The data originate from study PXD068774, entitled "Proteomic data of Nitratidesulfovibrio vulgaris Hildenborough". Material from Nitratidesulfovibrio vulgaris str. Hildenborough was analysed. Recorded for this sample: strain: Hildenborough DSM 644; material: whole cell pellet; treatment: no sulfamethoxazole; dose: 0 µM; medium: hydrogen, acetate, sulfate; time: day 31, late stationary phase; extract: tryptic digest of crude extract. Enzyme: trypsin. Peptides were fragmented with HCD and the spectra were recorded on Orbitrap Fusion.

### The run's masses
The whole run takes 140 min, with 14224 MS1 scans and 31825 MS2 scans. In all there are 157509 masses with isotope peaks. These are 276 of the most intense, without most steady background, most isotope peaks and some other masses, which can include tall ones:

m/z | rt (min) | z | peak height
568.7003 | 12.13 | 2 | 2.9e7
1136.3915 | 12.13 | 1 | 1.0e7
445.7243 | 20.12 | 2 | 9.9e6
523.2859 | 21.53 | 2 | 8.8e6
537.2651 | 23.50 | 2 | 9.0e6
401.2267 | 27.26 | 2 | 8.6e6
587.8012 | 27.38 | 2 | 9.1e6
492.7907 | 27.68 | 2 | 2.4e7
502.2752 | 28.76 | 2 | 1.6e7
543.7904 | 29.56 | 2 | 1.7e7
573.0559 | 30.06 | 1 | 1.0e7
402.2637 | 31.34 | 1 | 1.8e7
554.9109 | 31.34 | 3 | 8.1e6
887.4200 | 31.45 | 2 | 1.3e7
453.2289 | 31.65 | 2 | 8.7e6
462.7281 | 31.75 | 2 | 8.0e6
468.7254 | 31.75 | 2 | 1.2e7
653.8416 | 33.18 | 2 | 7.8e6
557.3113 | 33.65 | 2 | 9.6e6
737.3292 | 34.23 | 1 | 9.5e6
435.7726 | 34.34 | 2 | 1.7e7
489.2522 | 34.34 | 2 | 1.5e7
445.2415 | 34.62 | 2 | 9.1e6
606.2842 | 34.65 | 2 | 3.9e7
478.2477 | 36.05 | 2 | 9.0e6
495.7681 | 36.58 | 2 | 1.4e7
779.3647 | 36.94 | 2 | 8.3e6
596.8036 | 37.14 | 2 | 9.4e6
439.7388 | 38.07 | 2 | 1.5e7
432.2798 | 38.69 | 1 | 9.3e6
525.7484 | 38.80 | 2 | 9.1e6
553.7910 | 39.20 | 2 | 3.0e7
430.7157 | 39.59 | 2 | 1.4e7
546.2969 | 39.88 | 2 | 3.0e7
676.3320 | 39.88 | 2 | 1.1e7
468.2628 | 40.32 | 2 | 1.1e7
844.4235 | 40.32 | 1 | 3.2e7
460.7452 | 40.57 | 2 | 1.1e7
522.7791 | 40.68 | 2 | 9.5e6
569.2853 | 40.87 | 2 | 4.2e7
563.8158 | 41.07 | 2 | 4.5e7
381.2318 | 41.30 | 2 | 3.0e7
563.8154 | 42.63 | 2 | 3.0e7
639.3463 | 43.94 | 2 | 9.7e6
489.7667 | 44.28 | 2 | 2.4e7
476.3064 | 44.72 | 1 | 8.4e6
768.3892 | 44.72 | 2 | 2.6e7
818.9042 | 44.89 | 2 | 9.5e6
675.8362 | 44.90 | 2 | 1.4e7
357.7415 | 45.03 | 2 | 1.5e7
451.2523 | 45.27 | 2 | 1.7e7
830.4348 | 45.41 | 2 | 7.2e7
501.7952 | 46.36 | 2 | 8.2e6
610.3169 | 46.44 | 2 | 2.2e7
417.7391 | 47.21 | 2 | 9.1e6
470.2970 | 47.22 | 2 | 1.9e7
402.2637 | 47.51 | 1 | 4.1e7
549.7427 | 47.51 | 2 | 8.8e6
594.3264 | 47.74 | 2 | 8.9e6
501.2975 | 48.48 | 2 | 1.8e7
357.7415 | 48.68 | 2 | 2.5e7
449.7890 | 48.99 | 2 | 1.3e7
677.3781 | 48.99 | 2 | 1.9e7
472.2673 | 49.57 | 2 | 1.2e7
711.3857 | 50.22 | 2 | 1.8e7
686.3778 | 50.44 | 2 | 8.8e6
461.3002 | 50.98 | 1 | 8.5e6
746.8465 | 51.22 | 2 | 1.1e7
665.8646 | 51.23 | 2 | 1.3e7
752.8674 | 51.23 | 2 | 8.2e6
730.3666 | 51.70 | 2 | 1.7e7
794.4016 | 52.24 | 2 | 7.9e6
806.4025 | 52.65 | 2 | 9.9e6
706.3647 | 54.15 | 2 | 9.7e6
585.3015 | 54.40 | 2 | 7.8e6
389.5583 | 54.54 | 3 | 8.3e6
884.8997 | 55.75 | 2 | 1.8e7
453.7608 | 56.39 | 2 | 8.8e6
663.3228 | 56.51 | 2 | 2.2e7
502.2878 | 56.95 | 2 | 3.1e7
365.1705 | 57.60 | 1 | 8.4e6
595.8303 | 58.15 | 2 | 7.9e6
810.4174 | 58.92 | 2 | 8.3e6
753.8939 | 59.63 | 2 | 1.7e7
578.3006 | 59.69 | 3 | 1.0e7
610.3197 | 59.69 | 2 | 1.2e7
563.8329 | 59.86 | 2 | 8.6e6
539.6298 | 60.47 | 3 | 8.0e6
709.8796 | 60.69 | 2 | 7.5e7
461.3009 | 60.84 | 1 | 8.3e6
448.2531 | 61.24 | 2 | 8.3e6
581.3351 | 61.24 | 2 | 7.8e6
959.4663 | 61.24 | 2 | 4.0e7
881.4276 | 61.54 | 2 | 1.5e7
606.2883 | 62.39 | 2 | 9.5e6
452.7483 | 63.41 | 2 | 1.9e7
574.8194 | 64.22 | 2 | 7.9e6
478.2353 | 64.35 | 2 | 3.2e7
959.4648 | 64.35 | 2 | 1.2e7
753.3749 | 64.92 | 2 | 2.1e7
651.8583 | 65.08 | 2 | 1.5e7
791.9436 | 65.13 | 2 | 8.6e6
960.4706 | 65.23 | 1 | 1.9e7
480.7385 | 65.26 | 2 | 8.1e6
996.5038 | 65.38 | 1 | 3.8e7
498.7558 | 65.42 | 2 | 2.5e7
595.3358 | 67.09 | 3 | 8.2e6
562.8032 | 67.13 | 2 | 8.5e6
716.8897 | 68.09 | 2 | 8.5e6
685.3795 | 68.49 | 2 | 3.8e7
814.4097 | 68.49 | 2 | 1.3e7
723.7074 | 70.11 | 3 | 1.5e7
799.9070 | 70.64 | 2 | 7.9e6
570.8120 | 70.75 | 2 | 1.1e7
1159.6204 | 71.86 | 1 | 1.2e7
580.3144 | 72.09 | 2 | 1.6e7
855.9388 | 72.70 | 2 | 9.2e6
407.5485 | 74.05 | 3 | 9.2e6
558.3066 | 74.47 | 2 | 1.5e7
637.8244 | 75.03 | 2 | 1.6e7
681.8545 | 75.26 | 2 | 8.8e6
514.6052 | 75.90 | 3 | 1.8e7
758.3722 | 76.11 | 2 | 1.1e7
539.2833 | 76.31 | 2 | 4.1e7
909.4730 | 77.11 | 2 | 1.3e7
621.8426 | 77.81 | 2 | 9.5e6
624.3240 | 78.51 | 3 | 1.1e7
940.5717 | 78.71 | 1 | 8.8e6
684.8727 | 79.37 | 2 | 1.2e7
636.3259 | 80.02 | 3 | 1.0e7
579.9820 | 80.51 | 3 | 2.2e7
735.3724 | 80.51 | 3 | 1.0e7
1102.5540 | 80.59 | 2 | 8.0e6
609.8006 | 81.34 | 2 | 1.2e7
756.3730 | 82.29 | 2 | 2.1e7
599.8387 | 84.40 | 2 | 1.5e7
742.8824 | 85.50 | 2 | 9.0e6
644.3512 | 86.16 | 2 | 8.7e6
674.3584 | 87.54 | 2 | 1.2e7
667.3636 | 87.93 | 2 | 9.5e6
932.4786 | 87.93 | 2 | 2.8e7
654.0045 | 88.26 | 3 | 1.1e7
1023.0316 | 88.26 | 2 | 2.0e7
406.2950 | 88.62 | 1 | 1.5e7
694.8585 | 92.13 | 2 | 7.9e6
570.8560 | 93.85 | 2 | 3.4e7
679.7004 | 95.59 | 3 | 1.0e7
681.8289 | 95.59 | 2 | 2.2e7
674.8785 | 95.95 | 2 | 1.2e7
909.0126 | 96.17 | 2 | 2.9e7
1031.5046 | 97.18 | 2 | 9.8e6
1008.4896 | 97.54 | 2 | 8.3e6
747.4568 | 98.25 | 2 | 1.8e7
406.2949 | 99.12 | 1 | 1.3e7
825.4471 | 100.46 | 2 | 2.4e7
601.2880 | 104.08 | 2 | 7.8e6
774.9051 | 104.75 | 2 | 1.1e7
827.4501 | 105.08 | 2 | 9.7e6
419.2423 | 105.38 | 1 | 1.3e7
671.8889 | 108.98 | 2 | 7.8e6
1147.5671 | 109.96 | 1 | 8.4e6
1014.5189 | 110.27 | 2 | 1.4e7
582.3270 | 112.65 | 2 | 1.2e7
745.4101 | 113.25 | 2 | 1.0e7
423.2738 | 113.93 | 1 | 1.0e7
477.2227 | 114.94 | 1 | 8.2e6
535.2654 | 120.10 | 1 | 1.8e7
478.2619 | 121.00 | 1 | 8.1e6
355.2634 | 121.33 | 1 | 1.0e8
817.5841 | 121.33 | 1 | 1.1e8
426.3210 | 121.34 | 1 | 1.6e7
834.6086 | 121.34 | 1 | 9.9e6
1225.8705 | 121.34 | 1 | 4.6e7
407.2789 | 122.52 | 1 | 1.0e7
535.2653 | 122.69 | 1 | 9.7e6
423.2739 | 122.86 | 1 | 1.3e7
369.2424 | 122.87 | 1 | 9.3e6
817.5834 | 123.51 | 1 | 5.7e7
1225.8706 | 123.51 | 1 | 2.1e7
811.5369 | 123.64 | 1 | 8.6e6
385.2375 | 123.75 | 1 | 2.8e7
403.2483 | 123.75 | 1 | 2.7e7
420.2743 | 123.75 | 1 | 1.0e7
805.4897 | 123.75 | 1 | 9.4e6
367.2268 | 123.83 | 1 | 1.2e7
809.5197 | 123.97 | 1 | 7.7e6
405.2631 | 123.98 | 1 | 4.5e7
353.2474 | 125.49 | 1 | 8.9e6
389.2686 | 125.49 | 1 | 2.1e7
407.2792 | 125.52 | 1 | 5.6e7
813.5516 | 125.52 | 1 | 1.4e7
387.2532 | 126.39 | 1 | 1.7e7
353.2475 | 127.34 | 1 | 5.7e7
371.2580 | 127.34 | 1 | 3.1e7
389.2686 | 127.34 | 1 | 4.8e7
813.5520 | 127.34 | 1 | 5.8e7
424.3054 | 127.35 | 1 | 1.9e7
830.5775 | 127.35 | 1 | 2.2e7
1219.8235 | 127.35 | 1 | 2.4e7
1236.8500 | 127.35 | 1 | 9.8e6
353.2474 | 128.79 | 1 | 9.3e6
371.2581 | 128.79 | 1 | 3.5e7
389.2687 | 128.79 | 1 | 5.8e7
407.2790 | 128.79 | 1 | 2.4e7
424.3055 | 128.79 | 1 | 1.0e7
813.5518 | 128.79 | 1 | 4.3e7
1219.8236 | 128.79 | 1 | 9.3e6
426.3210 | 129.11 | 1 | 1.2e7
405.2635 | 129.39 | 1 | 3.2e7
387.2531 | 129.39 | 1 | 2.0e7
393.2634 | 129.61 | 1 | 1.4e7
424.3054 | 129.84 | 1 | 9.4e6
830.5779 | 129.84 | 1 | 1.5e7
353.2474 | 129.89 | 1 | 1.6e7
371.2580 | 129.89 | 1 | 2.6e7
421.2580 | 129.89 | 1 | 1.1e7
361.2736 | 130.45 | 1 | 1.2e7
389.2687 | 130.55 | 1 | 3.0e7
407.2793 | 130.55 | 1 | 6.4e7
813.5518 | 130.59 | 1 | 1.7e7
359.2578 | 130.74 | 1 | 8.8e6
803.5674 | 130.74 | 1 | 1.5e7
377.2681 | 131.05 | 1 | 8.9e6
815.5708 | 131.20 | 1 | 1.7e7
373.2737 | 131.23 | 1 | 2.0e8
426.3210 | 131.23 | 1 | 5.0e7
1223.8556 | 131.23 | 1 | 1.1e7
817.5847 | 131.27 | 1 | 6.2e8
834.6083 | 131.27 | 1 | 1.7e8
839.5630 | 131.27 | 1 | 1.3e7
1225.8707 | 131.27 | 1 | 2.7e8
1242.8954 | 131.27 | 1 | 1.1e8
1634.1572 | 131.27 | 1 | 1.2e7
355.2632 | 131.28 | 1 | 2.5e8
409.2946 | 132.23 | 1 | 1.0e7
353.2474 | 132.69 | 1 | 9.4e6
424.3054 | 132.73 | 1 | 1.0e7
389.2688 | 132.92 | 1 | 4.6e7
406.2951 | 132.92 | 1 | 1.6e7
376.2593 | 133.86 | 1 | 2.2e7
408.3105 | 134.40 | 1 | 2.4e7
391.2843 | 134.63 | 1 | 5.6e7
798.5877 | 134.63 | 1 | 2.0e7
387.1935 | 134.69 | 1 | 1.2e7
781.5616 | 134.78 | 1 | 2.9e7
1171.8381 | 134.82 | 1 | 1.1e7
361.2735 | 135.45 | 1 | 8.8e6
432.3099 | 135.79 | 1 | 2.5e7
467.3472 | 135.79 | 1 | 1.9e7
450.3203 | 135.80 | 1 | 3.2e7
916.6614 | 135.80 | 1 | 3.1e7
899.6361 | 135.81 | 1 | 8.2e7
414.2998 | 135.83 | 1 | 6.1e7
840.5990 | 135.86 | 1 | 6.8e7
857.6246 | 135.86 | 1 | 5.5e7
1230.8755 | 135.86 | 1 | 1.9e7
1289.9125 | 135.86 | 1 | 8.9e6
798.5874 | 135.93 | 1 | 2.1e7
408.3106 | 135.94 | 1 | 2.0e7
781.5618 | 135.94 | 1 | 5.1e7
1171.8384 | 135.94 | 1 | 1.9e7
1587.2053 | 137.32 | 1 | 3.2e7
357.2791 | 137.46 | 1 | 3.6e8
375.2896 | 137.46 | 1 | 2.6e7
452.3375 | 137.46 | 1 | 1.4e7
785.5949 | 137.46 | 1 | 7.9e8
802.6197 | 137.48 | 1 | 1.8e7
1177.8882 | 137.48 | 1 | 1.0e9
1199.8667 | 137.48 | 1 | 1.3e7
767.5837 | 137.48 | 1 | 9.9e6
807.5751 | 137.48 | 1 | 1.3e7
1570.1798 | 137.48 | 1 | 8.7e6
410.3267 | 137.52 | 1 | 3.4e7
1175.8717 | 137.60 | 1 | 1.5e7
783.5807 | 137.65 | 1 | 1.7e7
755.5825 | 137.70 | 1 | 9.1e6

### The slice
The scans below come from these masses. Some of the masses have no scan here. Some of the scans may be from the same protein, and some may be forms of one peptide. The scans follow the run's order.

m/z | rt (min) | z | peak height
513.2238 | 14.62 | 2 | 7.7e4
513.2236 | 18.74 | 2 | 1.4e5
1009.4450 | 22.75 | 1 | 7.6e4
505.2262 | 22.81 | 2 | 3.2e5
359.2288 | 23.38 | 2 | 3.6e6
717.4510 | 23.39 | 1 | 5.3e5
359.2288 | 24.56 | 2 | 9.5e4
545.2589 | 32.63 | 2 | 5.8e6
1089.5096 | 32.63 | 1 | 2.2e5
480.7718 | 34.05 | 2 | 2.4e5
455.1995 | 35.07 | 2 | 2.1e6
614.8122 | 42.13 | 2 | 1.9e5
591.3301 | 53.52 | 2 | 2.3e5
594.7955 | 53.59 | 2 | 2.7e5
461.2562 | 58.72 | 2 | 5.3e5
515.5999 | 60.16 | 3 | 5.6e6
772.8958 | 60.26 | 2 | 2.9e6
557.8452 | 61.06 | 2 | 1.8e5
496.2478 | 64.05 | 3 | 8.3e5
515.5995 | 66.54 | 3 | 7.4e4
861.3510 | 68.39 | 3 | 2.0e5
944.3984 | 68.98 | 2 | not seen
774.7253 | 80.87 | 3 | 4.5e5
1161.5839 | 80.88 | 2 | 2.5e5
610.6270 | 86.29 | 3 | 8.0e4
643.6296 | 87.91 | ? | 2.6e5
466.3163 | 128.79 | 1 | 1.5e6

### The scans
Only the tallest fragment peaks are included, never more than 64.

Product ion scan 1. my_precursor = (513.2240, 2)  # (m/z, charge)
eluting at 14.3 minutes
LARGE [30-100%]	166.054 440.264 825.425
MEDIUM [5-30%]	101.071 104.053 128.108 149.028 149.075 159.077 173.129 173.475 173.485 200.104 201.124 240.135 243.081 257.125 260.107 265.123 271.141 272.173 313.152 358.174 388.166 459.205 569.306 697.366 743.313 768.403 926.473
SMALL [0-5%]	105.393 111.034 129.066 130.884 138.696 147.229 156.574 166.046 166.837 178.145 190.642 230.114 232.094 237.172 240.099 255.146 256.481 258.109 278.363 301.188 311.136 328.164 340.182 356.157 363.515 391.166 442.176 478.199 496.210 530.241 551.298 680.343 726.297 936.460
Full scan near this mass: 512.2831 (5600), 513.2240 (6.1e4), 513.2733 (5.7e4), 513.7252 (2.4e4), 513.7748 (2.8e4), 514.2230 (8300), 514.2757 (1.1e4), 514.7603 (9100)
Shortlist:
  MQQAASGSVM(+15.99) - 99%
Peak assignments:
  101.07 imm(Q)
  104.05 imm(M)
  166.05 y1
  230.11 int AAS
  232.09 int SGS
  243.08 b2-NH3
  260.11 b2
  265.12 y2
  271.14 int QAA
  328.16 int QQA
  358.17 int QAAS
  388.17 b3
  391.17 y4-H2O
  442.18 b4-NH3
  459.21 b4
  478.20 y5-H2O
  496.21 y5
  530.24 b5
  743.31 b8-H2O
Likely also present: VTGAQEPAPR, charge 2, m/z 513.27; its peaks: b2 201.12, y2 272.17, y4 440.26, y5 569.31, y6 697.37, y7 768.40, y8 825.43, y9 926.47

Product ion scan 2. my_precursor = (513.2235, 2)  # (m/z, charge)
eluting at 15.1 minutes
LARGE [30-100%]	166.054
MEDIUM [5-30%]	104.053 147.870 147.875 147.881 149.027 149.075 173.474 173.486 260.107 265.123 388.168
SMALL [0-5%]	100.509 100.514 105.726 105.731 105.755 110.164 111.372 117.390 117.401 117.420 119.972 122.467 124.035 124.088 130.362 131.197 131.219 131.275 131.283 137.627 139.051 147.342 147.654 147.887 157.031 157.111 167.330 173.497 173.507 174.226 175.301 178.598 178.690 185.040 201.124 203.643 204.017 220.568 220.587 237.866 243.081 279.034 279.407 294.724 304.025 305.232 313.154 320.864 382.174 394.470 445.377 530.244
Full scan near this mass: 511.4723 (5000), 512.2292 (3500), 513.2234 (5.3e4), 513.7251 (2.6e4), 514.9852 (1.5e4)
Same precursor as scan 1. Shared peaks include scan 1's b2, b3, b5, y1 and y2.
Shortlist:
  MQQAASGSVM(+15.99) - 99%
Peak assignments:
  104.05 imm(M)
  166.05 y1
  201.12 y2-CH4SO
  243.08 b2-NH3
  260.11 b2
  265.12 y2
  388.17 b3
  530.24 b5

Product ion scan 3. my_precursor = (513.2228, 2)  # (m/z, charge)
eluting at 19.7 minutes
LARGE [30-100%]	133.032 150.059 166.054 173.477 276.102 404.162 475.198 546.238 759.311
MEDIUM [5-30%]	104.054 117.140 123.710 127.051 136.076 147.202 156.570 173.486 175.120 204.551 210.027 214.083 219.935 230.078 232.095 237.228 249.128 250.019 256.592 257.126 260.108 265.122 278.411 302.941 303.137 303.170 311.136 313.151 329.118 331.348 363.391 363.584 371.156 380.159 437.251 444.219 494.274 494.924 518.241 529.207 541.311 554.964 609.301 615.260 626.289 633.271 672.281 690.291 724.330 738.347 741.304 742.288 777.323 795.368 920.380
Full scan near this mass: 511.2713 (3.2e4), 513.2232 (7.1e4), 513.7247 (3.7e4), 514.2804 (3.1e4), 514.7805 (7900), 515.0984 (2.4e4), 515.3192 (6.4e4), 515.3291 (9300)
Shortlist:
  M(+15.99)QQAASGSVM - 99%
Peak assignments:
  104.05 imm(M)
  150.06 y1
  214.08 int SGS-H2O
  232.10 int SGS
  249.13 y2
  257.13 int QQ
  276.10 b2
  404.16 b3
  475.20 b4
  518.24 a5
  529.21 b5-NH3
  546.24 b5
  615.26 b6-H2O
  626.29 b7-CH4SO
  633.27 b6
  672.28 b7-H2O
  690.29 b7
  759.31 b8-H2O
  777.32 b8

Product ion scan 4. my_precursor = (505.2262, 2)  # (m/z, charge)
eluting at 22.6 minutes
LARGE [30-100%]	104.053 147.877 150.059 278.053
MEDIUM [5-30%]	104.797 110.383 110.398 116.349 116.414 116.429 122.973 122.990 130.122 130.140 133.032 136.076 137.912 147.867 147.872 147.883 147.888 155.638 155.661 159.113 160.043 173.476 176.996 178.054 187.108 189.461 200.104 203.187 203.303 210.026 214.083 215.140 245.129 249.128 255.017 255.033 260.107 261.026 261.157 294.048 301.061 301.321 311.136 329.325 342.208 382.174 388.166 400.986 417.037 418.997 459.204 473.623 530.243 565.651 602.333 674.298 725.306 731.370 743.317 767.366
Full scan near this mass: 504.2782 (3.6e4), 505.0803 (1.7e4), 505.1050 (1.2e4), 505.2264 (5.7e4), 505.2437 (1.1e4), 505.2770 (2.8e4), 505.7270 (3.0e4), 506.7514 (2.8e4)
Relative to scan 3, this peptide measures about 15.99 Da lighter. Recurring here: scan 3's y1 and y2. Moved by the same mass: scan 3's b2 to 260.11, b3 to 388.17, b4 to 459.20, b5 to 530.24, b7 to 674.30.
Shortlist:
  MQQAASGSVM - 99%
Peak assignments:
  104.05 imm(M)
  150.06 y1
  249.13 y2
  260.11 b2
  388.17 b3
  459.20 b4
  530.24 b5
  674.30 b7
  743.32 b8-H2O

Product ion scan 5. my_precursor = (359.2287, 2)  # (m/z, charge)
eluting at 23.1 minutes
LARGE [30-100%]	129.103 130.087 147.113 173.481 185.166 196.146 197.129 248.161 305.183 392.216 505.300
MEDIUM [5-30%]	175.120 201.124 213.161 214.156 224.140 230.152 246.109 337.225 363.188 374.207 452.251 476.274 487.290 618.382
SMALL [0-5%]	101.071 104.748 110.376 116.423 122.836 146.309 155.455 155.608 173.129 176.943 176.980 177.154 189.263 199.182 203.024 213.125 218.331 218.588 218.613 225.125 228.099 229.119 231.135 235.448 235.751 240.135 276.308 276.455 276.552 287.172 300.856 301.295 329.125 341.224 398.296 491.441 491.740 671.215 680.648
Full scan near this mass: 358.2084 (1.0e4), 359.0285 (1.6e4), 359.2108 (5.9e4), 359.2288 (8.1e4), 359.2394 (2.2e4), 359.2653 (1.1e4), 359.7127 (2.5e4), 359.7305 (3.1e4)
Shortlist:
  VILSGTK - 99%
Peak assignments:
  129.10 y1-H2O
  130.09 y1-NH3
  147.11 y1
  173.13 int LS-CO
  185.17 a2
  201.12 int LS
  213.16 b2
  228.10 int SGT-H2O
  230.15 y2-H2O
  231.14 y2-NH3
  246.11 int SGT
  248.16 y2
  287.17 y3-H2O
  305.18 y3
  374.21 y4-H2O
  392.22 y4
  487.29 y5-H2O
  505.30 y5
  618.38 y6

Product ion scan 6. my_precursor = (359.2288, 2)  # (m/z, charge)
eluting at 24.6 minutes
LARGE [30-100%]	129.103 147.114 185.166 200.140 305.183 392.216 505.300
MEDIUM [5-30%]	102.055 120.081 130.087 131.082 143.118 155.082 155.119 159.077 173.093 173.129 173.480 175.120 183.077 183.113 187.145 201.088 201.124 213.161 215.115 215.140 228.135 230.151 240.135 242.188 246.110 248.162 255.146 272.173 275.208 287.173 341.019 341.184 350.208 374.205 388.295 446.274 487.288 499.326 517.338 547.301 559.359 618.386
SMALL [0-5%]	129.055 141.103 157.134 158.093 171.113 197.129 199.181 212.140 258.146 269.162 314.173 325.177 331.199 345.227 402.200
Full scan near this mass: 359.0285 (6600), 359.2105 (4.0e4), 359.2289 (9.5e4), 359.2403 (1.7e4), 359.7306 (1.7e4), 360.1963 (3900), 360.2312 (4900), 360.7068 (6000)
The same precursor as scan 5, but 2 min later. Shared peaks include scan 5's b2, y1, y2, y3, y4, y5 and y6.
Shortlist:
  VILSGTK - 99%
Peak assignments:
  129.10 y1-H2O
  130.09 y1-NH3
  131.08 int GT-CO
  147.11 y1
  159.08 int GT
  173.13 int LS-CO
  183.11 int LS-H2O
  185.17 a2
  201.12 int LS
  213.16 b2
  230.15 y2-H2O
  240.14 int LSG-H2O
  246.11 int SGT
  248.16 y2
  258.15 int LSG
  287.17 y3-H2O
  305.18 y3
  374.21 y4-H2O
  392.22 y4
  487.29 y5-H2O
  505.30 y5
  618.39 y6

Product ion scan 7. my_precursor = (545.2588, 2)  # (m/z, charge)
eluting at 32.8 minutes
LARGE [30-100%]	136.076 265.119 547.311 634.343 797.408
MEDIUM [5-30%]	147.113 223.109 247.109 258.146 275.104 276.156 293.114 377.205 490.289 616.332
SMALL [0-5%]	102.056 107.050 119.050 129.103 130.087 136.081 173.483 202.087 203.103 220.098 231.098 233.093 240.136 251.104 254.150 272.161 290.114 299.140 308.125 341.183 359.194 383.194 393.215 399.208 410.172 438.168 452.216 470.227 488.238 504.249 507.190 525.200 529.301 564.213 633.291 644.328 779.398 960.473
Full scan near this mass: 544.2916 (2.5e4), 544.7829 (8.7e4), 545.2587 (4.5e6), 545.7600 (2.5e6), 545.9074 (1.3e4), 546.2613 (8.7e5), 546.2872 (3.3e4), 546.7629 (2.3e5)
Shortlist:
  EYYSGLTEK - 99%
Peak assignments:
  102.06 a1
  129.10 y1-H2O
  130.09 y1-NH3
  136.08 imm(Y)
  147.11 y1
  203.10 int TE-CO
  223.11 int YS-CO
  231.10 int TE
  233.09 int YS-H2O
  251.10 int YS
  254.15 int GLT-H2O
  258.15 y2-H2O
  265.12 a2
  272.16 int GLT
  275.10 b2-H2O
  276.16 y2
  290.11 int YSG-H2O
  293.11 b2
  308.13 int YSG
  359.19 y3-H2O
  377.21 y3
  399.21 y7++
  438.17 b3-H2O
  490.29 y4
  525.20 b4-H2O
  529.30 y5-H2O
  547.31 y5
  616.33 y6-H2O
  634.34 y6
  779.40 y7-H2O
  797.41 y7
  960.47 y8

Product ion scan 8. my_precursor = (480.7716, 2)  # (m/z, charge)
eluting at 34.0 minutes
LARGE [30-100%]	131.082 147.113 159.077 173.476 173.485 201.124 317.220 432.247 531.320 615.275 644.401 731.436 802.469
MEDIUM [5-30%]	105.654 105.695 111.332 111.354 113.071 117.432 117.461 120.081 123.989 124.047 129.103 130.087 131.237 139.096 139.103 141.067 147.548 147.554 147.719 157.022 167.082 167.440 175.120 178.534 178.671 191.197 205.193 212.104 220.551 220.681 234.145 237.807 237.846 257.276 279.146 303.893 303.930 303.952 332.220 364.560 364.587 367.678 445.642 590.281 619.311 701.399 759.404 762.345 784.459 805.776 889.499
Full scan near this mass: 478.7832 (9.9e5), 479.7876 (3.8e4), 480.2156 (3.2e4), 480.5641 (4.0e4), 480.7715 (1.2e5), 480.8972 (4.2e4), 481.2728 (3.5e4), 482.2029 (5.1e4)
Shortlist:
  ASASLVDGIK - 99%
Peak assignments:
  129.10 y1-H2O
  130.09 y1-NH3
  131.08 a2
  141.07 b2-H2O
  147.11 y1
  159.08 b2
  201.12 int SL
  212.10 b3-H2O
  317.22 y3
  432.25 y4
  531.32 y5
  644.40 y6
  731.44 y7
  784.46 y8-H2O
  802.47 y8
  889.50 y9

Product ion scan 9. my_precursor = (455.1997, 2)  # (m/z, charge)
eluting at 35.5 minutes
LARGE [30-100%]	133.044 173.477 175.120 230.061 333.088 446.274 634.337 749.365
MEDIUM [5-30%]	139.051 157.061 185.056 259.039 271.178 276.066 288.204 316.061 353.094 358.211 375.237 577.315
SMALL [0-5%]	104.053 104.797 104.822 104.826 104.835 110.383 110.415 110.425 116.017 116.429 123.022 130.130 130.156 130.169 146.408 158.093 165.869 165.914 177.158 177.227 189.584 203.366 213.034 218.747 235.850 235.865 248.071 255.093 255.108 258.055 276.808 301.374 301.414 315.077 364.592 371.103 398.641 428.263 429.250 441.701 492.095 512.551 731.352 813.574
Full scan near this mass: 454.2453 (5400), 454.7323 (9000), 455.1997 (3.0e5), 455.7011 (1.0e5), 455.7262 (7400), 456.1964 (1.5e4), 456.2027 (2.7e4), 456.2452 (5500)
Shortlist:
  C(+57.02)DGMASLR - 99%
Peak assignments:
  104.05 imm(M)
  133.04 a1
  158.09 y1-NH3
  175.12 y1
  248.07 a2
  258.06 b2-H2O
  271.18 y2-NH3
  276.07 b2
  288.20 y2
  315.08 b3-H2O
  333.09 b3
  358.21 y3-NH3
  375.24 y3
  428.26 y4-H2O
  429.25 y4-NH3
  446.27 y4
  577.32 y5
  634.34 y6
  731.35 y7-H2O
  749.37 y7

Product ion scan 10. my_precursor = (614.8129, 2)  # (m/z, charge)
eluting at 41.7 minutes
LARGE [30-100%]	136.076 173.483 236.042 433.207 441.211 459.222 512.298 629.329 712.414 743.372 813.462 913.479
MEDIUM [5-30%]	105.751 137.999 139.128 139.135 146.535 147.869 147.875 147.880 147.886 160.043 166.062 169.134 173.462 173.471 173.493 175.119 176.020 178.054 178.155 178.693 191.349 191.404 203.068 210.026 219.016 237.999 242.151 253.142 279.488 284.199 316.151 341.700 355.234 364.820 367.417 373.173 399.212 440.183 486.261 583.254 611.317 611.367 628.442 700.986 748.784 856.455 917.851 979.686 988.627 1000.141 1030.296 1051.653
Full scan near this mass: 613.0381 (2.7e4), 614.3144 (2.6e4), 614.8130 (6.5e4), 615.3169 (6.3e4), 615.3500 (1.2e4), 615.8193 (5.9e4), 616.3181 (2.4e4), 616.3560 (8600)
Shortlist:
  SDLGLNPVNDGK - 99%
Peak assignments:
  203.07 b2
  284.20 int LGL
  316.15 b3
  373.17 b4
  433.21 y4
  486.26 b5
  611.32 y6-H2O
  629.33 y6
  743.37 y7
  856.46 y8
  913.48 y9

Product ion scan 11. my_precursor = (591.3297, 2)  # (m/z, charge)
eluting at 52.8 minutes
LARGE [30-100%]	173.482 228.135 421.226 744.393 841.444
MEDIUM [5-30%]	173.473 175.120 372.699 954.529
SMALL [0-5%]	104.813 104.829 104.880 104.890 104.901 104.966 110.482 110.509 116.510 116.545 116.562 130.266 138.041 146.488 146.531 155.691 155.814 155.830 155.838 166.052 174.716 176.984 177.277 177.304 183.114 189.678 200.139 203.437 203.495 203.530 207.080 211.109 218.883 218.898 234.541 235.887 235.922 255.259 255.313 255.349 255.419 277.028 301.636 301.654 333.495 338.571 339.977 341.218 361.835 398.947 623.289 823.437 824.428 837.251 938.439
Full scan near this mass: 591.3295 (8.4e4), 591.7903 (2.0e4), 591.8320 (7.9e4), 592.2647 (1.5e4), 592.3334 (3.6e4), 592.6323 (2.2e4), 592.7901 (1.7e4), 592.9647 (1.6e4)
Shortlist:
  INIPPLTEER - 90%
Peak assignments:
  175.12 y1
  200.14 a2
  211.11 b2-NH3
  228.14 b2
  341.22 b3
  372.70 y6++
  421.23 y7++
  744.39 y6
  823.44 y7-H2O
  841.44 y7
  954.53 y8

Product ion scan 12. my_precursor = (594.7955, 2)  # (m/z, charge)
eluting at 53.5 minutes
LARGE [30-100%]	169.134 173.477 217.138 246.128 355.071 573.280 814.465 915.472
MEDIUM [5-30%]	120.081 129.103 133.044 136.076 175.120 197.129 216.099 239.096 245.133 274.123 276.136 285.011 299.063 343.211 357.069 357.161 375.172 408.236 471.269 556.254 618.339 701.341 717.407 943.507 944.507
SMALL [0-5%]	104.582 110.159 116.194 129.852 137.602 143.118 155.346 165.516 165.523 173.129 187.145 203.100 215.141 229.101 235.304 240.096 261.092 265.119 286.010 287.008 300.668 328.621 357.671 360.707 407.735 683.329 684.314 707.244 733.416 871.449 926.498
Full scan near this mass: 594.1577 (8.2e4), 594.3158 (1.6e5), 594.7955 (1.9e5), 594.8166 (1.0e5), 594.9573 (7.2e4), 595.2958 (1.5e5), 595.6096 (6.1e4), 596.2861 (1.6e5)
Shortlist:
  C(+57.02)ITIQPWDR - 99%
Peak assignments:
  133.04 a1
  175.12 y1
  187.15 int IT-CO
  197.13 int IT-H2O
  215.14 int IT
  246.13 a2
  274.12 b2
  357.16 b3-H2O
  375.17 b3
  556.25 y4-NH3
  573.28 y4
  683.33 y5-H2O
  684.31 y5-NH3
  701.34 y5
  915.47 y7
Likely also present: LMEPVFQPAR, charge 2, m/z 594.32; its peaks: b2 245.13, y3 343.21, y4 471.27, y5 618.34, y6 717.41, y7 814.47, y8 943.51

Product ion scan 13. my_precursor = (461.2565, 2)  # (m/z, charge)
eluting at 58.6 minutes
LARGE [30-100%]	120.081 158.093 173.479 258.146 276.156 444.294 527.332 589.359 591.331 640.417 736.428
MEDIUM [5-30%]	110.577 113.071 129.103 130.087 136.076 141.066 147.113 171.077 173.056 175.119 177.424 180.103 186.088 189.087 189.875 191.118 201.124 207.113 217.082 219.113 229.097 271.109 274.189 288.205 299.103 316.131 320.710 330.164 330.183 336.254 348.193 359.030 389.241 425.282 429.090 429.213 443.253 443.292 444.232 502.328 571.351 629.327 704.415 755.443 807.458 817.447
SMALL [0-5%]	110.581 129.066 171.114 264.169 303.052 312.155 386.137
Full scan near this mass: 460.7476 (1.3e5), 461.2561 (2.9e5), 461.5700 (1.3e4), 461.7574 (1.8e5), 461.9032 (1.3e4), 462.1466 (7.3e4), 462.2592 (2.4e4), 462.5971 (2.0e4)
Shortlist:
  NAFSLIEK - 99%
Peak assignments:
  120.08 imm(F)
  129.10 y1-H2O
  130.09 y1-NH3
  147.11 y1
  158.09 a2
  186.09 b2
  258.15 y2-H2O
  276.16 y2
  316.13 b3-NH3
  330.18 int FSL-H2O
  348.19 int FSL
  389.24 y3
  443.25 int SLIE
  502.33 y4
  571.35 y5-H2O
  589.36 y5
  629.33 b6-NH3
  736.43 y6
  807.46 y7

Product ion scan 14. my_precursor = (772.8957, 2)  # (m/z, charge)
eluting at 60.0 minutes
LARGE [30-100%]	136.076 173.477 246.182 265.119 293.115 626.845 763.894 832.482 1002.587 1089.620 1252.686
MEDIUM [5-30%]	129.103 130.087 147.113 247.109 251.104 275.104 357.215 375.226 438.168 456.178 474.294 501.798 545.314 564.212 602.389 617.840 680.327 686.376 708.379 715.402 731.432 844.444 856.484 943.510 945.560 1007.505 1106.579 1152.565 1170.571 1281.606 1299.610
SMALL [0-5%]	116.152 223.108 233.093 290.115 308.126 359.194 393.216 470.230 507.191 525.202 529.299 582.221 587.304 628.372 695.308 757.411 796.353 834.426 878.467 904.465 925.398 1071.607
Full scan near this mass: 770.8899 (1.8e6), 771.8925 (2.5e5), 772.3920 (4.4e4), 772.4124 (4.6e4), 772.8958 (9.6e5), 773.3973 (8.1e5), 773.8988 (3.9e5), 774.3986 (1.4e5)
Compared with scan 7, this peptide measures about 455.27 Da heavier. Shared peaks include scan 7's b2 and y1. Shifted by that mass: scan 7's y2 to 731.43 (y6 here), y3 to 832.48 (y7 here), y4 to 945.56 (y8 here), y5 to 1002.59 (y9 here), y6 to 1089.62 (y10 here).
Shortlist:
  EYYSGLTEKVEVK - 99%
Peak assignments:
  129.10 y1-H2O
  130.09 y1-NH3
  136.08 imm(Y)
  147.11 y1
  223.11 int YS-CO
  233.09 int YS-H2O
  246.18 y2
  251.10 int YS
  265.12 a2
  275.10 b2-H2O
  290.12 int YSG-H2O
  293.12 b2
  308.13 int YSG
  357.22 y3-H2O
  359.19 int TEK
  375.23 y3
  438.17 b3-H2O
  456.18 b3
  474.29 y4
  501.80 y9++
  525.20 b4-H2O
  545.31 y10++
  582.22 b5-H2O
  602.39 y5
  617.84 y11-H2O++
  626.85 y11++
  695.31 b6-H2O
  708.38 y12++
  731.43 y6
  763.89 prec-H2O++
  796.35 b7-H2O
  832.48 y7
  925.40 b8-H2O
  945.56 y8
  1002.59 y9
  1071.61 y10-H2O
  1089.62 y10
  1152.57 b10-H2O
  1170.57 b10
  1252.69 y11
  1281.61 b11-H2O
  1299.61 b11

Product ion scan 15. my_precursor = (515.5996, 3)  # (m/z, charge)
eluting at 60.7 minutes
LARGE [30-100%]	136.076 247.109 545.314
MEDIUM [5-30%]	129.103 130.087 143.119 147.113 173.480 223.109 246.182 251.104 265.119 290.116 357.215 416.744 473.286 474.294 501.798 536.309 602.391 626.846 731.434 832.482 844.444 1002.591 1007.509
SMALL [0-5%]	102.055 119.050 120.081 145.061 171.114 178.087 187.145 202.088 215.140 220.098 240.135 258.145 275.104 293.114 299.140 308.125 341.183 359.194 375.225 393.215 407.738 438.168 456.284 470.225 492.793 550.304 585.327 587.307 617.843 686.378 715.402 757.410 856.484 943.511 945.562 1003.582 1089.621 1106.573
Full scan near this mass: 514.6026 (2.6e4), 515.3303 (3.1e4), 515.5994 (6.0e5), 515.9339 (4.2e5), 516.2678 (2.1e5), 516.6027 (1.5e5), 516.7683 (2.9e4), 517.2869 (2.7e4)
The same neutral mass as scan 14, in a different charge state. Recurring here: that scan's y6, y7, y8, y9, y9++, y10, y10++ and y11++.
Shortlist:
  EYYSGLTEKVEVK - 99%
Peak assignments:
  102.06 a1
  129.10 y1-H2O
  130.09 y1-NH3
  136.08 imm(Y)
  143.12 int GL-CO
  145.06 int SG
  147.11 y1
  171.11 int GL
  187.15 int LT-CO
  215.14 int LT
  223.11 int YS-CO
  240.14 int EK-H2O
  246.18 y2
  251.10 int YS
  258.15 int EK
  265.12 a2
  275.10 b2-H2O
  290.12 int YSG-H2O
  293.11 b2
  308.13 int YSG
  341.18 int TEK-H2O
  357.22 y3-H2O
  359.19 int TEK
  375.23 y3
  407.74 y7-H2O++
  416.74 y7++
  438.17 b3-H2O
  456.28 y4-H2O
  473.29 y8++
  474.29 y4
  492.79 y9-H2O++
  501.80 y9++
  536.31 y10-H2O++
  545.31 y10++
  602.39 y5
  617.84 y11-H2O++
  626.85 y11++
  731.43 y6
  832.48 y7
  945.56 y8
  1002.59 y9
  1089.62 y10

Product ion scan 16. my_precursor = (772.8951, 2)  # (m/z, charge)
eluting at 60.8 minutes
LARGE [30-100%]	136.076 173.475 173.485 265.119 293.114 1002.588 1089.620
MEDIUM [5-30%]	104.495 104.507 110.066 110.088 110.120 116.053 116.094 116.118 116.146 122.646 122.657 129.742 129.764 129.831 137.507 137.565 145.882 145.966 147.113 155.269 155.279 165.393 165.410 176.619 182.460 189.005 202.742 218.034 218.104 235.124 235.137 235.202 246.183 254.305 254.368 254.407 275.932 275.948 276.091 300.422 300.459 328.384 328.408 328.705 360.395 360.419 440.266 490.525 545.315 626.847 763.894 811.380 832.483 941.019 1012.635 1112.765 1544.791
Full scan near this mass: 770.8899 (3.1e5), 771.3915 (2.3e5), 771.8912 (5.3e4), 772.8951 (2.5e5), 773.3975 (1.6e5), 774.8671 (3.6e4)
The same precursor as scan 14. Shared peaks include that scan's b2, y1, y2, y7, y9, y10, y10++ and y11++.
Shortlist:
  EYYSGLTEKVEVK - 98%
Peak assignments:
  136.08 imm(Y)
  147.11 y1
  246.18 y2
  265.12 a2
  293.11 b2
  545.32 y10++
  626.85 y11++
  763.89 prec-H2O++
  832.48 y7
  1002.59 y9
  1089.62 y10
  1544.79 prec

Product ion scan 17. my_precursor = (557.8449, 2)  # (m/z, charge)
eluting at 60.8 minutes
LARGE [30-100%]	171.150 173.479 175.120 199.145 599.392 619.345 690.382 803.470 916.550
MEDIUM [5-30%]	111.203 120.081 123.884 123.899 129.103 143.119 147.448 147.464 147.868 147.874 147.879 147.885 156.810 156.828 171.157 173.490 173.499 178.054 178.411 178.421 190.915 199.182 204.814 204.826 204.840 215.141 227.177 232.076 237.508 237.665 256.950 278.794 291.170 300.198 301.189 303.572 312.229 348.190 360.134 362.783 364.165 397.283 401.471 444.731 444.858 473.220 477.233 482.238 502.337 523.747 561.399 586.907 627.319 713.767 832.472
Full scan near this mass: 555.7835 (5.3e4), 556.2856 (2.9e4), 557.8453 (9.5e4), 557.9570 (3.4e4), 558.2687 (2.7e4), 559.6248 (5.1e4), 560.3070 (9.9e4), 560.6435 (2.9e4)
Shortlist:
  VVLLAGTLGSGK - 99%
Peak assignments:
  129.10 y1-H2O
  171.15 a2
  199.15 b2
  199.18 int LL-CO
  215.14 int TL
  227.18 int LL
  291.17 y3
  312.23 b3
  348.19 y4
  397.28 int VLLA
  619.35 y7
  690.38 y8
  803.47 y9
  916.55 y10

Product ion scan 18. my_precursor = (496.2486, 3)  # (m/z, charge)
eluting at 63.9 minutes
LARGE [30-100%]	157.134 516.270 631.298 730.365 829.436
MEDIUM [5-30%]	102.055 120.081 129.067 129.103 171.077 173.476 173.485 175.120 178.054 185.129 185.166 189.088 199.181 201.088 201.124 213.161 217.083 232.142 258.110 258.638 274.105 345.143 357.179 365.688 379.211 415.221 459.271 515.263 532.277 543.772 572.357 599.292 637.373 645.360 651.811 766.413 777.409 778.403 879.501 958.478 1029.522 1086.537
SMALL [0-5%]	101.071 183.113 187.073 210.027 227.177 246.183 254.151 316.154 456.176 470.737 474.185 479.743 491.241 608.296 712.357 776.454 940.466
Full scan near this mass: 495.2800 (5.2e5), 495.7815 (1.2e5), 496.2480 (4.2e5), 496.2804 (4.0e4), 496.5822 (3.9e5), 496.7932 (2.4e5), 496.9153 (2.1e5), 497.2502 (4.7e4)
Shortlist:
  ALSEGAEVVDHFGR - 99%
Peak assignments:
  101.07 int GA-CO
  102.06 imm(E)
  120.08 imm(F)
  129.07 int GA
  157.13 a2
  175.12 y1
  183.11 int LS-H2O
  185.13 b2
  187.07 int EG
  189.09 int SE-CO
  201.09 int AE
  201.12 int LS
  217.08 int SE
  232.14 y2
  254.15 b3-H2O
  258.11 int EGA
  258.64 y4++
  274.11 int SEG
  316.15 y5++
  345.14 int SEGA
  357.18 int GAEV
  365.69 y6++
  379.21 y3
  415.22 y7++
  470.74 y8-H2O++
  479.74 y8++
  515.26 y9++
  516.27 y4
  543.77 y10++
  599.29 y11-H2O++
  608.30 y11++
  631.30 y5
  651.81 y12++
  712.36 y6-H2O
  730.37 y6
  829.44 y7
  940.47 y8-H2O
  958.48 y8
  1029.52 y9
  1086.54 y10

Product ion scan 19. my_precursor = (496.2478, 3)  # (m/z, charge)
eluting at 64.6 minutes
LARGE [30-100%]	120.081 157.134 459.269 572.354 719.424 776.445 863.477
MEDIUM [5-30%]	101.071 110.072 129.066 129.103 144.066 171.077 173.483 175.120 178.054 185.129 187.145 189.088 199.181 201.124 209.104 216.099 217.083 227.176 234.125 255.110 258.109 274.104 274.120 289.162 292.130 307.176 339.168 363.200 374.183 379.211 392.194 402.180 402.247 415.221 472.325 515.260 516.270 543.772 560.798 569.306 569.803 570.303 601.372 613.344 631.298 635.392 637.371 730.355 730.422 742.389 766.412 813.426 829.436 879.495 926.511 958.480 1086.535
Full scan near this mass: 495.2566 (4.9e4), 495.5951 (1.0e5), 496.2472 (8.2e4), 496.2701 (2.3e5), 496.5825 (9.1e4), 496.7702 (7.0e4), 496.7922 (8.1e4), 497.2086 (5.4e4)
Same precursor as scan 18. Shared peaks include scan 18's y4, y5, y7, y7++, y8, y9++, y10 and y10++.
Shortlist:
  ALSEGAEVVDHFGR - 99%
Peak assignments:
  110.07 imm(H)
  120.08 imm(F)
  157.13 a2
  175.12 y1
  185.13 b2
  258.11 int EGA
  274.10 int SEG
  379.21 y3
  415.22 y7++
  515.26 y9++
  516.27 y4
  543.77 y10++
  631.30 y5
  829.44 y7
  958.48 y8
  1086.54 y10
Likely also present: DTIQTIAEHISTR, charge 3, m/z 495.60; its peaks: b2 217.08, y3 363.20, y5 613.34, y6 742.39, y7 813.43, y8 926.51

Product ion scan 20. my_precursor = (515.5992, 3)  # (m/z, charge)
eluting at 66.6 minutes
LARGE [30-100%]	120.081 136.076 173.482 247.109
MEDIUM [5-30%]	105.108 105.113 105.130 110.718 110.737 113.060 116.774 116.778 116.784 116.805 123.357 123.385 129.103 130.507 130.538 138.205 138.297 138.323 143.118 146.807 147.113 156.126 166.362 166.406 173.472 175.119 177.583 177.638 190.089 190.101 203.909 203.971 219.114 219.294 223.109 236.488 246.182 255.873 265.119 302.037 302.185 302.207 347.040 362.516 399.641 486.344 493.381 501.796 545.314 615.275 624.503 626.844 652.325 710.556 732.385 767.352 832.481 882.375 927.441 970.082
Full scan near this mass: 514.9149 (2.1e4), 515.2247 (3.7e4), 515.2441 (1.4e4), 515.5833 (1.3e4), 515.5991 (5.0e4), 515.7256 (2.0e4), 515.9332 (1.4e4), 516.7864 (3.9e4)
Same neutral mass as scan 16, in a different charge state, but 6 min later. The peaks in common include scan 16's y1, y2, y7, y10++ and y11++.
Shortlist:
  EYYSGLTEKVEVK - 99%
Peak assignments:
  129.10 y1-H2O
  136.08 imm(Y)
  147.11 y1
  246.18 y2
  265.12 a2
  501.80 y9++
  545.31 y10++
  626.84 y11++
  832.48 y7

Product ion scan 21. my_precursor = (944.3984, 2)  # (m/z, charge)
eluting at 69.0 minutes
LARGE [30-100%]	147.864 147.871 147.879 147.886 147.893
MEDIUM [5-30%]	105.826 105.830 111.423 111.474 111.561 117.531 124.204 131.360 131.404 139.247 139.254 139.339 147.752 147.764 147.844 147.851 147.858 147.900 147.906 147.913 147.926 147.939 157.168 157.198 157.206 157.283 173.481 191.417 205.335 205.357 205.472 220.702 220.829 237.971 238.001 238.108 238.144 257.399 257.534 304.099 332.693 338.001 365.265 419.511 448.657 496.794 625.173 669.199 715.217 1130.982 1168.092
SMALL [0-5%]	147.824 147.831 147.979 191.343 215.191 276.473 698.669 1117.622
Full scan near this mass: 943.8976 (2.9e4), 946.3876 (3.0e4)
Shortlist: unidentified

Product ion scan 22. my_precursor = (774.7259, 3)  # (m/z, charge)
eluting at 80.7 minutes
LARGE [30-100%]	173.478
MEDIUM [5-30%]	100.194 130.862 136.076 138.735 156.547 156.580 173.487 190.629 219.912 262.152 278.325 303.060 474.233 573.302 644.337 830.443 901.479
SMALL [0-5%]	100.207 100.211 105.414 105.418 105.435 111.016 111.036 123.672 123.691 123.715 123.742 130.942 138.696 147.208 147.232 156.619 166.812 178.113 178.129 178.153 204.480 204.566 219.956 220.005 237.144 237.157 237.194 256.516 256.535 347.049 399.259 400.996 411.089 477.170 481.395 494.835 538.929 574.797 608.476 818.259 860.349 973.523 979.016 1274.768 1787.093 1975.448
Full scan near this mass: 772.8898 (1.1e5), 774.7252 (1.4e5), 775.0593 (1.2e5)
Shortlist:
  VDYYGTPTPISQVASVAVPDSR - 90%
Peak assignments:
  136.08 imm(Y)
  262.15 y2
  474.23 y4
  573.30 y5
  644.34 y6
  830.44 y8
  901.48 y9

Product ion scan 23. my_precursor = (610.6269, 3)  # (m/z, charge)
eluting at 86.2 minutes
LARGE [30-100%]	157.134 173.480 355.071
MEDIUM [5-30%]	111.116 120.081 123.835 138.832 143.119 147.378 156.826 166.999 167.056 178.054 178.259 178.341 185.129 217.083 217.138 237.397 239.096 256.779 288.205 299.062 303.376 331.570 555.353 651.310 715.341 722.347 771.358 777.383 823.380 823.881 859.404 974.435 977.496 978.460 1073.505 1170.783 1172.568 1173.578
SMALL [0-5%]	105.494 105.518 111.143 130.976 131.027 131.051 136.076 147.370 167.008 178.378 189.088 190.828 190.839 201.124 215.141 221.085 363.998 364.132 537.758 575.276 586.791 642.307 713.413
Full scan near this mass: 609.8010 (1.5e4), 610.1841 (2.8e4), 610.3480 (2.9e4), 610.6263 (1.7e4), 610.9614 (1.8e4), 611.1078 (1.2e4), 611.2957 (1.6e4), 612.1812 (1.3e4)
Compared with scan 18, this peptide measures about 343.13 Da heavier. Shared peaks include that scan's b2. Shifted by that mass: that scan's y2 to 575.28 (y5 here), y3 to 722.35 (y6 here), y4 to 859.40 (y7 here), y5 to 974.44 (y8 here), y6 to 1073.51 (y9 here).
Shortlist:
  ALSEGAEVVDHFGRDEV - 99%
Peak assignments:
  120.08 imm(F)
  157.13 a2
  185.13 b2
  575.28 y5
  586.79 y10++
  642.31 y11-H2O++
  651.31 y11++
  715.34 y13++
  722.35 y6
  771.36 y14-NH3++
  823.38 y15++
  823.88 y15++ iso1
  859.40 y7
  974.44 y8
  1073.51 y9
  1172.57 y10
  1173.58 y10 iso1

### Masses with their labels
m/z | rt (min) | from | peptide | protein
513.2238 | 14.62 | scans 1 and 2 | MQQAASGSVM(+15.99) | sat
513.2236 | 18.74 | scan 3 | M(+15.99)QQAASGSVM | sat
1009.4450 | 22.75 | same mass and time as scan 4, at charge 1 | MQQAASGSVM | sat
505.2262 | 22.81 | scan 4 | MQQAASGSVM | sat
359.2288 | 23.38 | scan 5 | VILSGTK | sat
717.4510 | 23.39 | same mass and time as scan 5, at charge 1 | VILSGTK | sat
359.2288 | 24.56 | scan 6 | VILSGTK | sat
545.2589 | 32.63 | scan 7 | EYYSGLTEK | sat
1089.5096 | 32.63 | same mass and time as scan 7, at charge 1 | EYYSGLTEK | sat
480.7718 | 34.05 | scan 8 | ASASLVDGIK | frr
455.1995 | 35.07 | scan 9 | C(+57.02)DGMASLR | sat
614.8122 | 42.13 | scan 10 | SDLGLNPVNDGK | frr
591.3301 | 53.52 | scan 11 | INIPPLTEER | frr
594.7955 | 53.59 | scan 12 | C(+57.02)ITIQPWDR | frr
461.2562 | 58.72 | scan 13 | NAFSLIEK | frr
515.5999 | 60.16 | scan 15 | EYYSGLTEKVEVK | sat
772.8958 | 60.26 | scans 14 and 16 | EYYSGLTEKVEVK | sat
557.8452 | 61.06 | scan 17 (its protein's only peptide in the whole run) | VVLLAGTLGSGK | tRNA threonylcarbamoyladenosine biosynthesis protein TsaE (Q72AS9) (rests on one peptide)
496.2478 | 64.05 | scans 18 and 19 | ALSEGAEVVDHFGR | sat
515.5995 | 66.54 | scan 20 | EYYSGLTEKVEVK | sat
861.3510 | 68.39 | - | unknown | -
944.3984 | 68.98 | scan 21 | unknown | -
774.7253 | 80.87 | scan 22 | VDYYGTPTPISQVASVAVPDSR | frr
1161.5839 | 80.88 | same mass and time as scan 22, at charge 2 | VDYYGTPTPISQVASVAVPDSR | frr
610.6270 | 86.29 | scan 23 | ALSEGAEVVDHFGRDEV | sat
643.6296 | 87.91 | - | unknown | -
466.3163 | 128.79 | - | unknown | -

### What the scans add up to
- Scans 1, 2, 3, 4, 5, 6, 7, 9, 14, 15, 16, 18, 19, 20 and 23: 7 peptides of sulfate adenylyltransferase (sat, Q72CI8). These scans cover residues 356-363, 373-379, 383-399 and 405-427 of its 427 residues.
- Scans 8, 10, 11, 12, 13 and 22: 6 peptides of Ribosome-recycling factor (frr, Q72DQ9). These scans cover residues 33-81, 86-97 and 101-110 of its 186 residues.